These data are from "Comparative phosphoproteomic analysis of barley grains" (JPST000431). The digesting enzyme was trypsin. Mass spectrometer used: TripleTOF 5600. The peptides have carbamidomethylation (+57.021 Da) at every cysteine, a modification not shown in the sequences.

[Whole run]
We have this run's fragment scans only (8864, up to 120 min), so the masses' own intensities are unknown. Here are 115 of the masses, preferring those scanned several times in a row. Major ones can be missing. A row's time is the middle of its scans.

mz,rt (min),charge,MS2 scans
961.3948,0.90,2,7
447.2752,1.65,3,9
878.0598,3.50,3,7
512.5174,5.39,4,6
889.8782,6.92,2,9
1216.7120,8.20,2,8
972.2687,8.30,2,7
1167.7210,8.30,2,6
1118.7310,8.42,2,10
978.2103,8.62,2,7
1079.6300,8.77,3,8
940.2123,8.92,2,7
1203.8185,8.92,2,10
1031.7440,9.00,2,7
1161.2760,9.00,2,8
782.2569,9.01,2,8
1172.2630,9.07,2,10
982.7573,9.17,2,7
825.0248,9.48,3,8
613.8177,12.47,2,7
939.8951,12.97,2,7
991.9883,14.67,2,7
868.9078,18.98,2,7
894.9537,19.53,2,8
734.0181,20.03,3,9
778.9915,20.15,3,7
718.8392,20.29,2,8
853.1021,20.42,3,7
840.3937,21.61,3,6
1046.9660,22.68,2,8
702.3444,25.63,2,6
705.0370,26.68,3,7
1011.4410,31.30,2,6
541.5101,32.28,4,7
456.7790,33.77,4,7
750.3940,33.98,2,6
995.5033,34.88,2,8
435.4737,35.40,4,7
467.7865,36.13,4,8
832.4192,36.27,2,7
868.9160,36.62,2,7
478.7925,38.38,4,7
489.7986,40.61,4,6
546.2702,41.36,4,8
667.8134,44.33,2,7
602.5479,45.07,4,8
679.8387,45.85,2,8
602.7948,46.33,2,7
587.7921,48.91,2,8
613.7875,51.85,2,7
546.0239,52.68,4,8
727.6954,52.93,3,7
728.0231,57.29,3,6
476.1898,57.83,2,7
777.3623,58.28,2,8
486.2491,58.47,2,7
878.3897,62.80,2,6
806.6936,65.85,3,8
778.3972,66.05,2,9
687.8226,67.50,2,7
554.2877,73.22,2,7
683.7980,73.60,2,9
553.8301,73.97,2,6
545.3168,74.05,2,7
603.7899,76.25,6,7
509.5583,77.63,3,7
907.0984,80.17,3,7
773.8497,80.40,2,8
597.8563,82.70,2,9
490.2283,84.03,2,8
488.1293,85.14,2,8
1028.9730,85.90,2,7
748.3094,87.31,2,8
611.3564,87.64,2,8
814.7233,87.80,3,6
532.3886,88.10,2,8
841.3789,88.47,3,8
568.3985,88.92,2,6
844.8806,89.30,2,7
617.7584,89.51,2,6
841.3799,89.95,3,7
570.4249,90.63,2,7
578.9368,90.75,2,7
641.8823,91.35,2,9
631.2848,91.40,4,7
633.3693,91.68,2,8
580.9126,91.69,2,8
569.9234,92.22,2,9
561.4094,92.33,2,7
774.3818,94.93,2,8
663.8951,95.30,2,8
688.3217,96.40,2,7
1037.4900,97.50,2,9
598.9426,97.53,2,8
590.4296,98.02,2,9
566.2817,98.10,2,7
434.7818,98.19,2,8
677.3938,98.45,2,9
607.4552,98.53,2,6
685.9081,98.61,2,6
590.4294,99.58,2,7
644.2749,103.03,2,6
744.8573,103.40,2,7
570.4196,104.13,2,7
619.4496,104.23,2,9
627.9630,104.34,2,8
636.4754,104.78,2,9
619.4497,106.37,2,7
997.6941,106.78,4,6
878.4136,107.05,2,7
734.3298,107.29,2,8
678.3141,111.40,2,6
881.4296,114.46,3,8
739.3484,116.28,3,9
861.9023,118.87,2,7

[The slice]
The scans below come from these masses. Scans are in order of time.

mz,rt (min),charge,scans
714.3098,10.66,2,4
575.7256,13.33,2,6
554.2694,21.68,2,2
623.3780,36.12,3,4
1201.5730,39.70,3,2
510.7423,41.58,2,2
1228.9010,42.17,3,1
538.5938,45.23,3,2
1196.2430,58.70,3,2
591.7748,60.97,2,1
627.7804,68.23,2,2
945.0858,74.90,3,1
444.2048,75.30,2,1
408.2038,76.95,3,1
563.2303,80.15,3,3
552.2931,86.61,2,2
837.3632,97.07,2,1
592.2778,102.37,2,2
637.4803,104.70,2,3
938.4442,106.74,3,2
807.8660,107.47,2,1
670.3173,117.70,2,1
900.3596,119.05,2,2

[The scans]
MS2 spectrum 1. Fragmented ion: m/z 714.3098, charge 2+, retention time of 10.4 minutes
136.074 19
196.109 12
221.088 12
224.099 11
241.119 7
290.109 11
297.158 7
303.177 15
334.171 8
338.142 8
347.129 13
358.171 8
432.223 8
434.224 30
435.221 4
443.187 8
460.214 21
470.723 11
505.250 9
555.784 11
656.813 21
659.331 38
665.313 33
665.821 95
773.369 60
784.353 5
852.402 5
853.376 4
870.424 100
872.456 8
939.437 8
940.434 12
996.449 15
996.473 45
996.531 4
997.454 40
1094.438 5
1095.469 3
Suggested sequence: YGLGS(ph)PGGPGAMGAR (near certain, 99%)
Marked peaks: 303.177 y3, 434.224 y4, 505.250 y5, 659.331 y7, 773.369 y9, 870.424 y10, 1094.438 y12, 221.088 b2, 334.171 b3, 939.437 y11-H3PO4, 996.473 y12-H3PO4, 460.214 b5-H3PO4, 665.313 p-H3PO4²⁺, 136.074 immonium Y

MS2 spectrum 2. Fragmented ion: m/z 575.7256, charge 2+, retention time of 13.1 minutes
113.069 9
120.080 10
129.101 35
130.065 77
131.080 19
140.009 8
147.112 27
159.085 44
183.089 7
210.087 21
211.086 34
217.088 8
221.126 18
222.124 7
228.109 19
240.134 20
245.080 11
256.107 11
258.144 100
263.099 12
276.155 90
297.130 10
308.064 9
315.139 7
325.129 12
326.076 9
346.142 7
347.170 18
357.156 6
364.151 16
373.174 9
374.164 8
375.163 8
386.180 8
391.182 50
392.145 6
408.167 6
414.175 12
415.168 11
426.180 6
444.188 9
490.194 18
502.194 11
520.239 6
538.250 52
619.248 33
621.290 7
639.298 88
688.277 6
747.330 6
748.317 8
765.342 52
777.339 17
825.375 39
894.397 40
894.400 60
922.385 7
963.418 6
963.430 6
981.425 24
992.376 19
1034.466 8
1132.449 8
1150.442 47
Suggested sequence: ASS(ph)WTFDEK (very likely, 90%) / AS(ph)SWTFDEK (long shot, 5%)
Marked peaks under the best match: 147.112 y1, 276.155 y2, 391.182 y3, 538.250 y4, 639.298 y5, 825.375 y6, 992.376 y7, 326.076 b3, 129.101 y1-H2O, 258.144 y2-H2O, 373.174 y3-H2O, 520.239 y4-H2O, 621.290 y5-H2O, 894.400 y7-H3PO4, 981.425 y8-H3PO4, 308.064 b3-H2O, 414.175 b4-H3PO4, 131.080 a2, 1150.442 p, 346.142 TFD-H2O internal, 364.151 TFD internal, 392.145 FDE internal, 120.080 immonium F

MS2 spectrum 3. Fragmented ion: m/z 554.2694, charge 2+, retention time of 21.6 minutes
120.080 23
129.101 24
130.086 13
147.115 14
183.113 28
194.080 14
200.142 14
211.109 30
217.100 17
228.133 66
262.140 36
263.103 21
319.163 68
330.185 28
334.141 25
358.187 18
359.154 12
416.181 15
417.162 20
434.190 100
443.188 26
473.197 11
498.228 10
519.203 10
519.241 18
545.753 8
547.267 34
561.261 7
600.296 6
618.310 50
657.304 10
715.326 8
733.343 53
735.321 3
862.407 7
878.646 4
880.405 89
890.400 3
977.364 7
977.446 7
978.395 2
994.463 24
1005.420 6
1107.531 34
Suggested sequence: NIFDDIQDK (near certain, 99%)
Marked peaks: 147.115 y1, 262.140 y2, 618.310 y5, 733.343 y6, 880.405 y7, 228.133 b2, 129.101 y1-H2O, 130.086 y1-NH3, 600.296 y5-H2O, 715.326 y6-H2O, 862.407 y7-H2O, 211.109 b2-NH3, 473.197 b4-NH3, 200.142 a2, 545.753 p-NH3²⁺, 1107.531 p, 263.103 FD internal, 120.080 immonium F

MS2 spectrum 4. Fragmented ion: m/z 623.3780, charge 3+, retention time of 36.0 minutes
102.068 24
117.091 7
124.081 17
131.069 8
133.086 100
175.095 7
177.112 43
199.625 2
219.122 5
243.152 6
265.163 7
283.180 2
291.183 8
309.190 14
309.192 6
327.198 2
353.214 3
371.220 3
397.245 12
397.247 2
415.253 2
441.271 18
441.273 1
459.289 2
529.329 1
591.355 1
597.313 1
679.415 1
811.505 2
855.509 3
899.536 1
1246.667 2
Suggested sequence: no reliable match

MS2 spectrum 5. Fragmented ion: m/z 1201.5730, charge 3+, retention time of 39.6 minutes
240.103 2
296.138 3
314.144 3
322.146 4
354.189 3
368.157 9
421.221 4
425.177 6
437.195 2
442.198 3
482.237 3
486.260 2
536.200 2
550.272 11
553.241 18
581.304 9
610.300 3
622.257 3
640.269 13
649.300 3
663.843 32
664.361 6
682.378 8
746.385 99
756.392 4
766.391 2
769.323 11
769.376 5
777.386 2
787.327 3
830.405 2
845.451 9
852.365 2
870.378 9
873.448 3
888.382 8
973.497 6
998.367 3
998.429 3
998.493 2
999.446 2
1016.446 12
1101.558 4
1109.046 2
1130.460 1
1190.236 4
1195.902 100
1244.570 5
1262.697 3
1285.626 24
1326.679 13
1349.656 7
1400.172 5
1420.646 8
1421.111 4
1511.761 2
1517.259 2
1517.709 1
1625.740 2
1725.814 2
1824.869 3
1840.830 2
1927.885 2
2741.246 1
Suggested sequence: QQQGQSFTQPQQQQSQSFGQPQQQVPVEVM(ox)R (very likely, 90%)
Marked peaks: 421.221 y3, 550.272 y4, 746.385 y6, 845.451 y7, 973.497 y8, 1101.558 y9, 1326.679 y11, 663.843 y11²⁺, 1511.761 y13, 756.392 y13²⁺, 873.448 y15²⁺, 1109.046 y19²⁺, 1285.626 y22²⁺, 1349.656 y23²⁺, 1400.172 y24²⁺, 442.198 b4, 368.157 b3-NH3, 425.177 b4-NH3, 553.241 b5-NH3, 640.269 b6-NH3, 787.327 b7-NH3, 888.382 b8-NH3, 1016.446 b9-NH3, 1625.740 b14-NH3, 1840.830 b16-NH3, 1927.885 b17-NH3, 2741.246 b24-NH3, 1195.902 p-NH3³⁺, 314.144 QQG internal, 482.237 QPQQ internal, 581.304 PQQQV internal

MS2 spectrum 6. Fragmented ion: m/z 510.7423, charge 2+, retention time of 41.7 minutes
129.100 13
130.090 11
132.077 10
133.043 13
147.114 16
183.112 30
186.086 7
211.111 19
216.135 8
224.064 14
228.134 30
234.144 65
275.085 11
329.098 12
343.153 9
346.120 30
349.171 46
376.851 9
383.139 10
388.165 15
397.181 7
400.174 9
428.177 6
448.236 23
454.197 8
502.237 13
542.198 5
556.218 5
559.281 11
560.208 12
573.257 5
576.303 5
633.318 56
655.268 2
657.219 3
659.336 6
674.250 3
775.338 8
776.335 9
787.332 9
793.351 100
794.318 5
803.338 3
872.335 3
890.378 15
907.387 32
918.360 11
Suggested sequence: LNCGQVDSK (near certain, 99%)
Marked peaks: 147.114 y1, 234.144 y2, 349.171 y3, 448.236 y4, 576.303 y5, 633.318 y6, 793.351 y7, 397.181 y7²⁺, 907.387 y8, 454.197 y8²⁺, 228.134 b2, 388.165 b3, 787.332 b7, 216.135 y2-H2O, 559.281 y5-NH3, 775.338 y7-H2O, 776.335 y7-NH3, 890.378 y8-NH3, 211.111 b2-NH3, 556.218 b5-NH3, 502.237 p-NH3²⁺, 186.086 GQ internal, 346.120 CGQ internal, 133.043 immonium C(cam)

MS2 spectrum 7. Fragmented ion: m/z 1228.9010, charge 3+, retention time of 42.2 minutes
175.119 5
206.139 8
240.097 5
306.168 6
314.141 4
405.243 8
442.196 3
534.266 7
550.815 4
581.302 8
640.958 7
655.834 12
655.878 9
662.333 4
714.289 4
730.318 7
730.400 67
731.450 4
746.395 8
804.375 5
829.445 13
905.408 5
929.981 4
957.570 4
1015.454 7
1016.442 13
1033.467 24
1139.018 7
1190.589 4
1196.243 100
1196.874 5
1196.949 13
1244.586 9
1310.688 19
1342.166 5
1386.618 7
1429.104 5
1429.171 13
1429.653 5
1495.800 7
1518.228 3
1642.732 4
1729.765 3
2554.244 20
Suggested sequence: QQQGQSFTQP(ox)QQQQSQS(ph)FGQPQQQVPVEVMR picked at isotope +2 (very likely, 85%) / none of these (long shot, 15%)
Marked peaks: 175.119 y1, 534.266 y4, 730.400 y6, 829.445 y7, 1310.688 y11, 442.196 b4, 804.375 b7, 905.408 b8, 1033.467 b9, 240.097 b2-NH3, 1015.454 b9-H2O, 1016.442 b9-NH3, 581.302 PQQQV internal

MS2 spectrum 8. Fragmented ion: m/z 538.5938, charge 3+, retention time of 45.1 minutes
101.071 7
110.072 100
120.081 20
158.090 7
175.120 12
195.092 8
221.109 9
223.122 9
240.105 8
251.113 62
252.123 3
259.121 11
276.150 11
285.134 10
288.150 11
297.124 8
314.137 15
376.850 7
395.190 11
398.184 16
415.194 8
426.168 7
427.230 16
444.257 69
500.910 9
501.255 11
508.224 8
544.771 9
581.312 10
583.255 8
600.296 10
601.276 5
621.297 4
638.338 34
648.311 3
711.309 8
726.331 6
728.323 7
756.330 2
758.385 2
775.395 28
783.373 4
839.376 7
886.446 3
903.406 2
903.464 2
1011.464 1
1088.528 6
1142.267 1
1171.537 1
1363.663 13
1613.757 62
Suggested sequence: (ac)-AHFQGQQHGHPATR (near certain, 99%)
Marked peaks: 175.120 y1, 444.257 y4, 581.312 y5, 638.338 y6, 775.395 y7, 903.464 y8, 1088.528 y10, 544.771 y10²⁺, 1363.663 y12, 500.910 y13³⁺, 251.113 b2, 398.184 b3, 583.255 b5, 711.309 b6, 839.376 b7, 158.090 y1-NH3, 427.230 y4-NH3, 600.296 y11-NH3²⁺, 508.224 b4-H2O, 223.122 a2, 1613.757 p, 285.134 HF internal, 101.071 immonium Q, 110.072 immonium H, 120.081 immonium F

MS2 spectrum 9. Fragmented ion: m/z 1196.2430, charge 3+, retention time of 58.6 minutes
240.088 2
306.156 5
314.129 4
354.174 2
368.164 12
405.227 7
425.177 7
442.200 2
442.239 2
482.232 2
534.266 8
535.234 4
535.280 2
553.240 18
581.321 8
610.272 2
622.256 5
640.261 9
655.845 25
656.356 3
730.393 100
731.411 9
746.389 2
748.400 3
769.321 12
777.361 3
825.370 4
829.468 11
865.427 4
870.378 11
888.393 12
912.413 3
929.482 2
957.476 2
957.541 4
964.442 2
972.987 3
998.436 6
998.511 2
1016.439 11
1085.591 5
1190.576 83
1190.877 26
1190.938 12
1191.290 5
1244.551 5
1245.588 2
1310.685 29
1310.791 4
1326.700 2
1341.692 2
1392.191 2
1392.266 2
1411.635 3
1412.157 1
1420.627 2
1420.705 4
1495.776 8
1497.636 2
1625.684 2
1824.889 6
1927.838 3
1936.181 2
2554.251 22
Against scan 5, this peptide measures about 15.99 Da lighter. Shared peaks include that scan's b4. Moved by the same mass: that scan's y3 to 405.227, y6 to 730.393, y7 to 829.468, y9 to 1085.591, y11 to 1310.685.
Suggested sequence: QQQGQSFTQPQQQQSQSFGQPQQQVPVEVMR (very likely, 90%)
Marked peaks: 306.156 y2, 405.227 y3, 534.266 y4, 730.393 y6, 829.468 y7, 1085.591 y9, 1310.685 y11, 655.845 y11²⁺, 1495.776 y13, 748.400 y13²⁺, 865.427 y15²⁺, 929.482 y16²⁺, 972.987 y17²⁺, 2554.251 y22, 1392.191 y24²⁺, 442.200 b4, 425.177 b4-NH3, 553.240 b5-NH3, 640.261 b6-NH3, 888.393 b8-NH3, 1016.439 b9-NH3, 1927.838 b17-NH3, 1190.576 p-NH3³⁺

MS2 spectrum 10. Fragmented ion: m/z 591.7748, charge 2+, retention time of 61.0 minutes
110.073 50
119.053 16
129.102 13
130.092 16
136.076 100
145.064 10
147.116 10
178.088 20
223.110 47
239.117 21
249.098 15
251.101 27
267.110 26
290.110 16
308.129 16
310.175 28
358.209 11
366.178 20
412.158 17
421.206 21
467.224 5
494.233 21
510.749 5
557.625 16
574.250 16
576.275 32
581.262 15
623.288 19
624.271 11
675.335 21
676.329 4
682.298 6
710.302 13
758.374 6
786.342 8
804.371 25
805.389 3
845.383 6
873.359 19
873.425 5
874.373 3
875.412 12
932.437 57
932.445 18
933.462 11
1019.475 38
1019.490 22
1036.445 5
Suggested sequence: YSGAEVHEYK (near certain, 99%)
Marked peaks: 310.175 y2, 576.275 y4, 675.335 y5, 875.412 y7, 932.445 y8, 1019.475 y9, 251.101 b2, 308.129 b3, 873.359 b8, 1036.445 b9, 129.102 y1-H2O, 421.206 y3-H2O, 290.110 b3-H2O, 223.110 a2, 366.178 EVH internal, 110.073 immonium H, 136.076 immonium Y

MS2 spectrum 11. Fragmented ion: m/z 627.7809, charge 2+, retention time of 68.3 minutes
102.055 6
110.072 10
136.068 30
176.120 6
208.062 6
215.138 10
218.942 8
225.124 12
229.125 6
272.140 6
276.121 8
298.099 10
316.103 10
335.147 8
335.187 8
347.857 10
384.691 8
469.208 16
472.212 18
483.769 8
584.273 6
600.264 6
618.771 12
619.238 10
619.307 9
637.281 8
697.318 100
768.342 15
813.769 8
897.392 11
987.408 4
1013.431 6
Suggested sequence: ELDEAPQHCR (near certain, 99%)
Marked peaks: 335.147 y2, 472.212 y3, 600.264 y4, 697.318 y5, 768.342 y6, 897.392 y7, 225.124 b2-H2O, 637.281 b6-H2O, 102.055 a1, 215.138 a2, 618.771 p-H2O²⁺, 110.072 immonium H

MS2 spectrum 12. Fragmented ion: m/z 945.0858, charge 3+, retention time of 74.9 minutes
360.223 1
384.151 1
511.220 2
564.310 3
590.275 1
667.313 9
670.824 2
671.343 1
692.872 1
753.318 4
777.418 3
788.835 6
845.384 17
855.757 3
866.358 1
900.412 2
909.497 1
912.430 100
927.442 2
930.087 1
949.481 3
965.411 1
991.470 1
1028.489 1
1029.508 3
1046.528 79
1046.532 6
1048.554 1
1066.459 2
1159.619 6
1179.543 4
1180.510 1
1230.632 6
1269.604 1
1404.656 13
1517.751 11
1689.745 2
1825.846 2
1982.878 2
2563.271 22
Suggested sequence: unknown

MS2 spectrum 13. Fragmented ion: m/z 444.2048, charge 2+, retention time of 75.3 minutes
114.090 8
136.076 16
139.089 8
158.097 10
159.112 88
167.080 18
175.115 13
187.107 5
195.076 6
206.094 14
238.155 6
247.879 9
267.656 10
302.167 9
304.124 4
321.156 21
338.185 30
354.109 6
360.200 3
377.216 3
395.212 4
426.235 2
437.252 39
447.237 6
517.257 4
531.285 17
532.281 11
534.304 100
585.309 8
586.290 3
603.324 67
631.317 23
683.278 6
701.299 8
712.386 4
Suggested sequence: SVS(ph)PVYR (near certain, 99%)
Marked peaks: 338.185 y2, 437.252 y3, 534.304 y4, 267.656 y4²⁺, 701.299 y5, 187.107 b2, 354.109 b3, 321.156 y2-NH3, 603.324 y5-H3PO4, 302.167 y5-H3PO4²⁺, 159.112 a2, 395.212 p-H3PO4²⁺, 136.076 immonium Y

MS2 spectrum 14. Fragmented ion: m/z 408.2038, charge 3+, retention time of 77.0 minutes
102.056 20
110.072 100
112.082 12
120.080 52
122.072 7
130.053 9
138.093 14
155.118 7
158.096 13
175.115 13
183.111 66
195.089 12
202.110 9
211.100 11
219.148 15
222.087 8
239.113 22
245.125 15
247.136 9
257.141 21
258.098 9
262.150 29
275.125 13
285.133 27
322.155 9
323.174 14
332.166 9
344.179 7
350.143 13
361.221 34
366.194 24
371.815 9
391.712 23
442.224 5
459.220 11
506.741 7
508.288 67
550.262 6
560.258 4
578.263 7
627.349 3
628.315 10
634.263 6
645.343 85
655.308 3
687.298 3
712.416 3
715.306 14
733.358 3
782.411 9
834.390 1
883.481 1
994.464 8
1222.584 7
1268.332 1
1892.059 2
Suggested sequence: (pyro)-QVETHHFVSR (near certain, 99%)
Marked peaks: 262.150 y2, 361.221 y3, 508.288 y4, 645.343 y5, 323.174 y5²⁺, 782.411 y6, 391.712 y6²⁺, 442.224 y7²⁺, 578.263 b5, 715.306 b6, 245.125 y2-NH3, 628.315 y5-NH3, 183.111 a2, 550.262 a5, 239.113 TH internal, 257.141 HF-CO internal, 275.125 HH internal, 285.133 HF internal, 102.056 immonium E, 110.072 immonium H, 120.080 immonium F

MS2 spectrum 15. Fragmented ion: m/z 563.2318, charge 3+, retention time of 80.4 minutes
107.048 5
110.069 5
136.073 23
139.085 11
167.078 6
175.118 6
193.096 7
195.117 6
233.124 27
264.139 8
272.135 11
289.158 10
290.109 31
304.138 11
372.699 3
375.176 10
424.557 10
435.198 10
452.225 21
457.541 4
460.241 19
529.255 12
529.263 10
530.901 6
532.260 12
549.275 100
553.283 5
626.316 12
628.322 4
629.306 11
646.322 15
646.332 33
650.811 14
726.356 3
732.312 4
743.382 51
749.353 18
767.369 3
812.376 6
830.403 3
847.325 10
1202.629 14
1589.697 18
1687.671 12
Suggested sequence: GYS(ph)PHRS(ph)PPPYGGR (very likely, 95%) / GY(ph)SPHRS(ph)PPPYGGR (long shot, 5%)
Marked peaks under the best match: 175.118 y1, 289.158 y3, 452.225 y4, 549.275 y5, 646.332 y6, 743.382 y7, 650.811 y11²⁺, 272.135 y3-NH3, 435.198 y4-NH3, 532.260 y5-NH3, 629.306 y6-NH3, 726.356 y7-NH3, 553.283 y10-H3PO4²⁺, 1202.629 y11-H3PO4, 290.109 b3-H3PO4, 847.325 b7-H3PO4, 193.096 a2, 1687.671 p, 110.069 immonium H, 136.073 immonium Y

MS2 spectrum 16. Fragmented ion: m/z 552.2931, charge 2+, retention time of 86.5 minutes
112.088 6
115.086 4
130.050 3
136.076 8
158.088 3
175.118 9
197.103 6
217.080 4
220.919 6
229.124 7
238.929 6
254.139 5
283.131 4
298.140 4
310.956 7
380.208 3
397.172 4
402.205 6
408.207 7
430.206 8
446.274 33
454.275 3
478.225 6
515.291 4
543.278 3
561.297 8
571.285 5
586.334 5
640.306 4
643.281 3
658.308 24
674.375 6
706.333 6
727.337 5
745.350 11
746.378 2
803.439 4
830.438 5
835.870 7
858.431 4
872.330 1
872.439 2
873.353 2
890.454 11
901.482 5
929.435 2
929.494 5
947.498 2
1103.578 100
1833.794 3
Suggested sequence: GRSELDSLAR (near certain, 99%)
Marked peaks: 175.118 y1, 446.274 y4, 561.297 y5, 674.375 y6, 803.439 y7, 890.454 y8, 430.206 b4, 543.278 b5, 658.308 b6, 745.350 b7, 858.431 b8, 872.439 y8-H2O, 197.103 b2-NH3, 640.306 b6-H2O, 727.337 b7-H2O, 402.205 a4, 515.291 a5, 830.438 a8, 1103.578 p, 112.088 immonium R-NH3

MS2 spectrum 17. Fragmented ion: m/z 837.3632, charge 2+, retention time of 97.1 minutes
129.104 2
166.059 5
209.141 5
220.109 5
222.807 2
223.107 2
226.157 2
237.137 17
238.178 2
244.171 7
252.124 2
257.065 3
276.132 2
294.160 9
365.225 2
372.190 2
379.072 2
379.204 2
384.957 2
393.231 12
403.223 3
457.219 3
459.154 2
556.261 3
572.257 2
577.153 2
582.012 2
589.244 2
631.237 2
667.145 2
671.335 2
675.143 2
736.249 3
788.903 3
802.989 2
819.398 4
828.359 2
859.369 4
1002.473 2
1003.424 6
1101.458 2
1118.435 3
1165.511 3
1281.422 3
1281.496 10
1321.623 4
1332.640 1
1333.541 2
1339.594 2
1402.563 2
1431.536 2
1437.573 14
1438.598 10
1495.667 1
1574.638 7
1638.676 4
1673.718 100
Suggested sequence: VHGVYDGSSPY(ph)STPK (toss-up, 40%) / VHGVYDGSS(ph)PYSTPK (long shot, 25%) / VHGVYDGSSPYST(ph)PK (long shot, 25%) / VHGVYDGSSPYS(ph)TPK (long shot, 10%)
Marked peaks under the best match: 244.171 y2, 859.369 y7, 1003.424 y9, 1118.435 y10, 1281.496 y11, 1437.573 y13, 1574.638 y14, 237.137 b2, 294.160 b3, 393.231 b4, 129.104 y1-H2O, 226.157 y2-H2O, 209.141 a2, 828.359 p-H2O²⁺

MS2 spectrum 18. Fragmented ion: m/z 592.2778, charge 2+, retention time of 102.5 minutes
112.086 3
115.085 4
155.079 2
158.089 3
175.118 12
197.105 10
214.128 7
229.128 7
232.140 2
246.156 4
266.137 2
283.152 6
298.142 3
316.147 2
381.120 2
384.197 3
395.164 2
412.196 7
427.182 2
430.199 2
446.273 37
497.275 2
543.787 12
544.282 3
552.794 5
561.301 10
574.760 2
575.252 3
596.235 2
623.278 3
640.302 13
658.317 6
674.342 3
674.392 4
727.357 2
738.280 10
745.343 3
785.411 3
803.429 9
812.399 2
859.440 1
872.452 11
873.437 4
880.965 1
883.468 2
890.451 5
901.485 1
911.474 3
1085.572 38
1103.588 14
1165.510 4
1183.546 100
Against scan 16, the neutral mass is about 79.97 Da heavier. The peaks in common include that scan's y1, y4, y5 and y7. Moved by the same mass: that scan's b6 to 738.280.
Suggested sequence: GRS(ph)ELDSLAR (near certain, 99%)
Marked peaks: 175.118 y1, 246.156 y2, 446.273 y4, 561.301 y5, 674.392 y6, 803.429 y7, 214.128 b2, 738.280 b6, 158.089 y1-NH3, 229.128 y2-NH3, 544.282 y5-NH3, 785.411 y7-H2O, 872.452 y8-H3PO4, 197.105 b2-NH3, 283.152 b3-H3PO4, 412.196 b4-H3PO4, 640.302 b6-H3PO4, 911.474 b9-H3PO4, 1183.546 p, 112.086 immonium R-NH3

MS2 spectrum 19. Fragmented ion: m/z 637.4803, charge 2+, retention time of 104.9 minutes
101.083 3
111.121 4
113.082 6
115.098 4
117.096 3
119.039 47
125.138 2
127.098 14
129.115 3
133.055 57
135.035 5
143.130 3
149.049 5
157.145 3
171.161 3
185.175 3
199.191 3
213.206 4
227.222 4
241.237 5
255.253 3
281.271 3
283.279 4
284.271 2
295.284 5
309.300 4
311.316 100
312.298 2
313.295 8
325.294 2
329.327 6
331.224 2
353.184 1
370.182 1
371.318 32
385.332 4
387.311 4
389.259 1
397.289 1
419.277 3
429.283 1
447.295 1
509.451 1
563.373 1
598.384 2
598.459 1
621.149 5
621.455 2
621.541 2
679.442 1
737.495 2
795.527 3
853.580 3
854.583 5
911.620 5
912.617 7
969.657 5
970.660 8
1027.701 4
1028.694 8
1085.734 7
Suggested sequence: unknown

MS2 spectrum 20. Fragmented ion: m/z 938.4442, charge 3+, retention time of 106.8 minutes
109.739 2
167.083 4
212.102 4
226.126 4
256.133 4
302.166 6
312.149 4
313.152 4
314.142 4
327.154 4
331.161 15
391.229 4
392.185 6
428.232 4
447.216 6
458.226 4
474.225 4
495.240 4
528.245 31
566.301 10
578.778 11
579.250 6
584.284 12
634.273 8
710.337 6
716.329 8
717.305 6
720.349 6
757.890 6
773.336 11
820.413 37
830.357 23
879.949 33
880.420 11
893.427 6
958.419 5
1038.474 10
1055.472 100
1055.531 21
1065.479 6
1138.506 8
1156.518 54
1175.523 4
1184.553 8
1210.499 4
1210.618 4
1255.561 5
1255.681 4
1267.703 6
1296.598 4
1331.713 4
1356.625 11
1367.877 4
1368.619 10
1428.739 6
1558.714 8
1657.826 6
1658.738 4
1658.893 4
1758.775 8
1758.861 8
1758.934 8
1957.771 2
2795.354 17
Suggested sequence: ATGTPGVGAQDGATTTATVTPGAGGPGN(deam)GQDK (very likely, 85%) / none of these (long shot, 15%)
Marked peaks: 447.216 y4, 716.329 y7, 773.336 y8, 830.357 y9, 958.419 y11, 1055.472 y12, 528.245 y12²⁺, 1156.518 y13, 1356.625 y15, 331.161 b4, 1184.553 b14, 1558.714 b18, 1657.826 b19, 1758.861 b20, 1138.506 y13-H2O, 212.102 b3-H2O, 313.152 b4-H2O, 566.301 b7-H2O, 1065.479 b13-H2O, 1368.619 b16-H2O

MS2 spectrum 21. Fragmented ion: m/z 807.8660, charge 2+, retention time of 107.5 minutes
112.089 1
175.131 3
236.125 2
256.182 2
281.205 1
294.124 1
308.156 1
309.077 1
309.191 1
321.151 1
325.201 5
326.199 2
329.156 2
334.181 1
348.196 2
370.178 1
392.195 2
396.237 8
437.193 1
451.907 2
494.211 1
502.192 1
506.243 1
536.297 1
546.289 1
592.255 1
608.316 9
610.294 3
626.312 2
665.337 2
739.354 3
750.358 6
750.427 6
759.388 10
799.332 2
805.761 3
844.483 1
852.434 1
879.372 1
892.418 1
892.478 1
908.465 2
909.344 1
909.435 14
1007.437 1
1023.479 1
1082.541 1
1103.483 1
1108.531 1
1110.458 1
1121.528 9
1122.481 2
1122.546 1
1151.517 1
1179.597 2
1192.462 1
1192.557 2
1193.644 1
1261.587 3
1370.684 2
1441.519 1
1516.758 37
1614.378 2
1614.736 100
Suggested sequence: RVS(ph)APDGIESNAYR (near certain, 99%)
Marked peaks: 610.294 y5, 852.434 y7, 909.435 y8, 1121.528 y10, 1192.557 y11, 256.182 b2, 494.211 b4, 321.151 y2-NH3, 392.195 y3-NH3, 506.243 y4-NH3, 892.418 y8-NH3, 1007.437 y9-NH3, 1261.587 y12-H3PO4, 325.201 b3-H3PO4, 396.237 b4-H3PO4, 608.316 b6-H3PO4, 665.337 b7-H3PO4, 1108.531 b11-H3PO4, 1179.597 b12-H3PO4, 1614.736 p

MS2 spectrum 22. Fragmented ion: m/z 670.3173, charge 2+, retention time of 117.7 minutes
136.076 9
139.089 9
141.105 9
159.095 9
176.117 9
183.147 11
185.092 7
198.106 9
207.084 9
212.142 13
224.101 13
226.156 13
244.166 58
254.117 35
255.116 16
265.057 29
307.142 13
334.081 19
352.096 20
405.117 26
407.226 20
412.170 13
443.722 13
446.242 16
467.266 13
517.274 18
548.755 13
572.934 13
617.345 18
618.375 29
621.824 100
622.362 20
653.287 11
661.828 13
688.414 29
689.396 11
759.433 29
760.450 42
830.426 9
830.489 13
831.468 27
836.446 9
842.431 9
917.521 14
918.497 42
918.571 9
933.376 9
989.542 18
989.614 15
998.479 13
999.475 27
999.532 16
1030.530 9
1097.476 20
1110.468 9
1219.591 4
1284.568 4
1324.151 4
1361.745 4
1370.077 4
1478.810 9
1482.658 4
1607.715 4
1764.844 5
Suggested sequence: S(ph)PSASAAAPLYPK (very likely, 85%) / SPS(ph)ASAAAPLYPK (long shot, 10%)
Marked peaks under the best match: 244.166 y2, 407.226 y3, 688.414 y6, 759.433 y7, 830.489 y8, 917.521 y9, 265.057 b2, 352.096 b3, 226.156 y2-H2O, 254.117 b3-H3PO4, 334.081 b3-H2O, 405.117 b4-H2O, 998.479 b11-H3PO4, 136.076 immonium Y

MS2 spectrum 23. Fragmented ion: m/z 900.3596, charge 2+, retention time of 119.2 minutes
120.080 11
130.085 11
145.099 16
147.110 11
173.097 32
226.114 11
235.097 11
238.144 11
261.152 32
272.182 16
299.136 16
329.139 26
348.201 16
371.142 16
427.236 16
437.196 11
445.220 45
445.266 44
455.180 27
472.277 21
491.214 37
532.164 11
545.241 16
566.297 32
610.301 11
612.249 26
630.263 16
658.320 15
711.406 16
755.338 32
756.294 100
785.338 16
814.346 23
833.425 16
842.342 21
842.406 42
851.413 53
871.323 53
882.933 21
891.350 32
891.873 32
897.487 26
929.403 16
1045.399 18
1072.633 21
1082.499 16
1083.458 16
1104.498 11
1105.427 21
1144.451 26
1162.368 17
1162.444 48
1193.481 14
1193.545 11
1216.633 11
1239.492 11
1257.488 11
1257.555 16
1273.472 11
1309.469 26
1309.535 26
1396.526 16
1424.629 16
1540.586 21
Suggested sequence: TASSGSFGSFDGSSPS(ph)NK (likely, 70%) / TASSGSFGSFDGSS(ph)PSNK (long shot, 25%)
Marked peaks under the best match: 147.110 y1, 261.152 y2, 612.249 y5, 756.294 y7, 871.323 y8, 1105.427 y10, 1162.444 y11, 1309.535 y12, 1396.526 y13, 1540.586 y15, 491.214 b6, 929.403 b10, 130.085 y1-NH3, 427.236 y4-H3PO4, 658.320 y7-H3PO4, 1144.451 y11-H2O, 1083.458 b12-H2O, 1257.488 b14-H2O, 145.099 a2, 891.350 p-H2O²⁺, 120.080 immonium F

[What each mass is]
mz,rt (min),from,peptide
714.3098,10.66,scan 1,YGLGS(ph)PGGPGAMGAR
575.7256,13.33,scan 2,ASS(ph)WTFDEK (site uncertain)
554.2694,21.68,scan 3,NIFDDIQDK
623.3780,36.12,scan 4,"likely a PEG-type polymer or detergent, in a series 44.026 Da apart in neutral mass"
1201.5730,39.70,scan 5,QQQGQSFTQPQQQQSQSFGQPQQQVPVEVM(ox)R
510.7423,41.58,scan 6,LNCGQVDSK
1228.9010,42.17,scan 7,QQQGQSFTQP(ox)QQQQSQS(ph)FGQPQQQVPVEVMR picked at isotope +2
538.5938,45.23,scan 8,(ac)-AHFQGQQHGHPATR
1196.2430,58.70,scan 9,QQQGQSFTQPQQQQSQSFGQPQQQVPVEVMR
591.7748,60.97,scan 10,YSGAEVHEYK
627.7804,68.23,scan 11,ELDEAPQHCR
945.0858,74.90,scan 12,unlabelled
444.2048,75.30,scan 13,SVS(ph)PVYR
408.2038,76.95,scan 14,(pyro)-QVETHHFVSR
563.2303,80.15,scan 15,GYS(ph)PHRS(ph)PPPYGGR (site uncertain)
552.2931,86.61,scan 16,GRSELDSLAR
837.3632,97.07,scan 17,VHGVYDGSSPY(ph)STPK (site uncertain)
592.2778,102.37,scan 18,GRS(ph)ELDSLAR
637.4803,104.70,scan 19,unlabelled
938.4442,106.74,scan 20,ATGTPGVGAQDGATTTATVTPGAGGPGN(deam)GQDK
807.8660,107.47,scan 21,RVS(ph)APDGIESNAYR
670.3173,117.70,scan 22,S(ph)PSASAAAPLYPK (site uncertain)
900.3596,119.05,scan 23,TASSGSFGSFDGSSPS(ph)NK (site uncertain)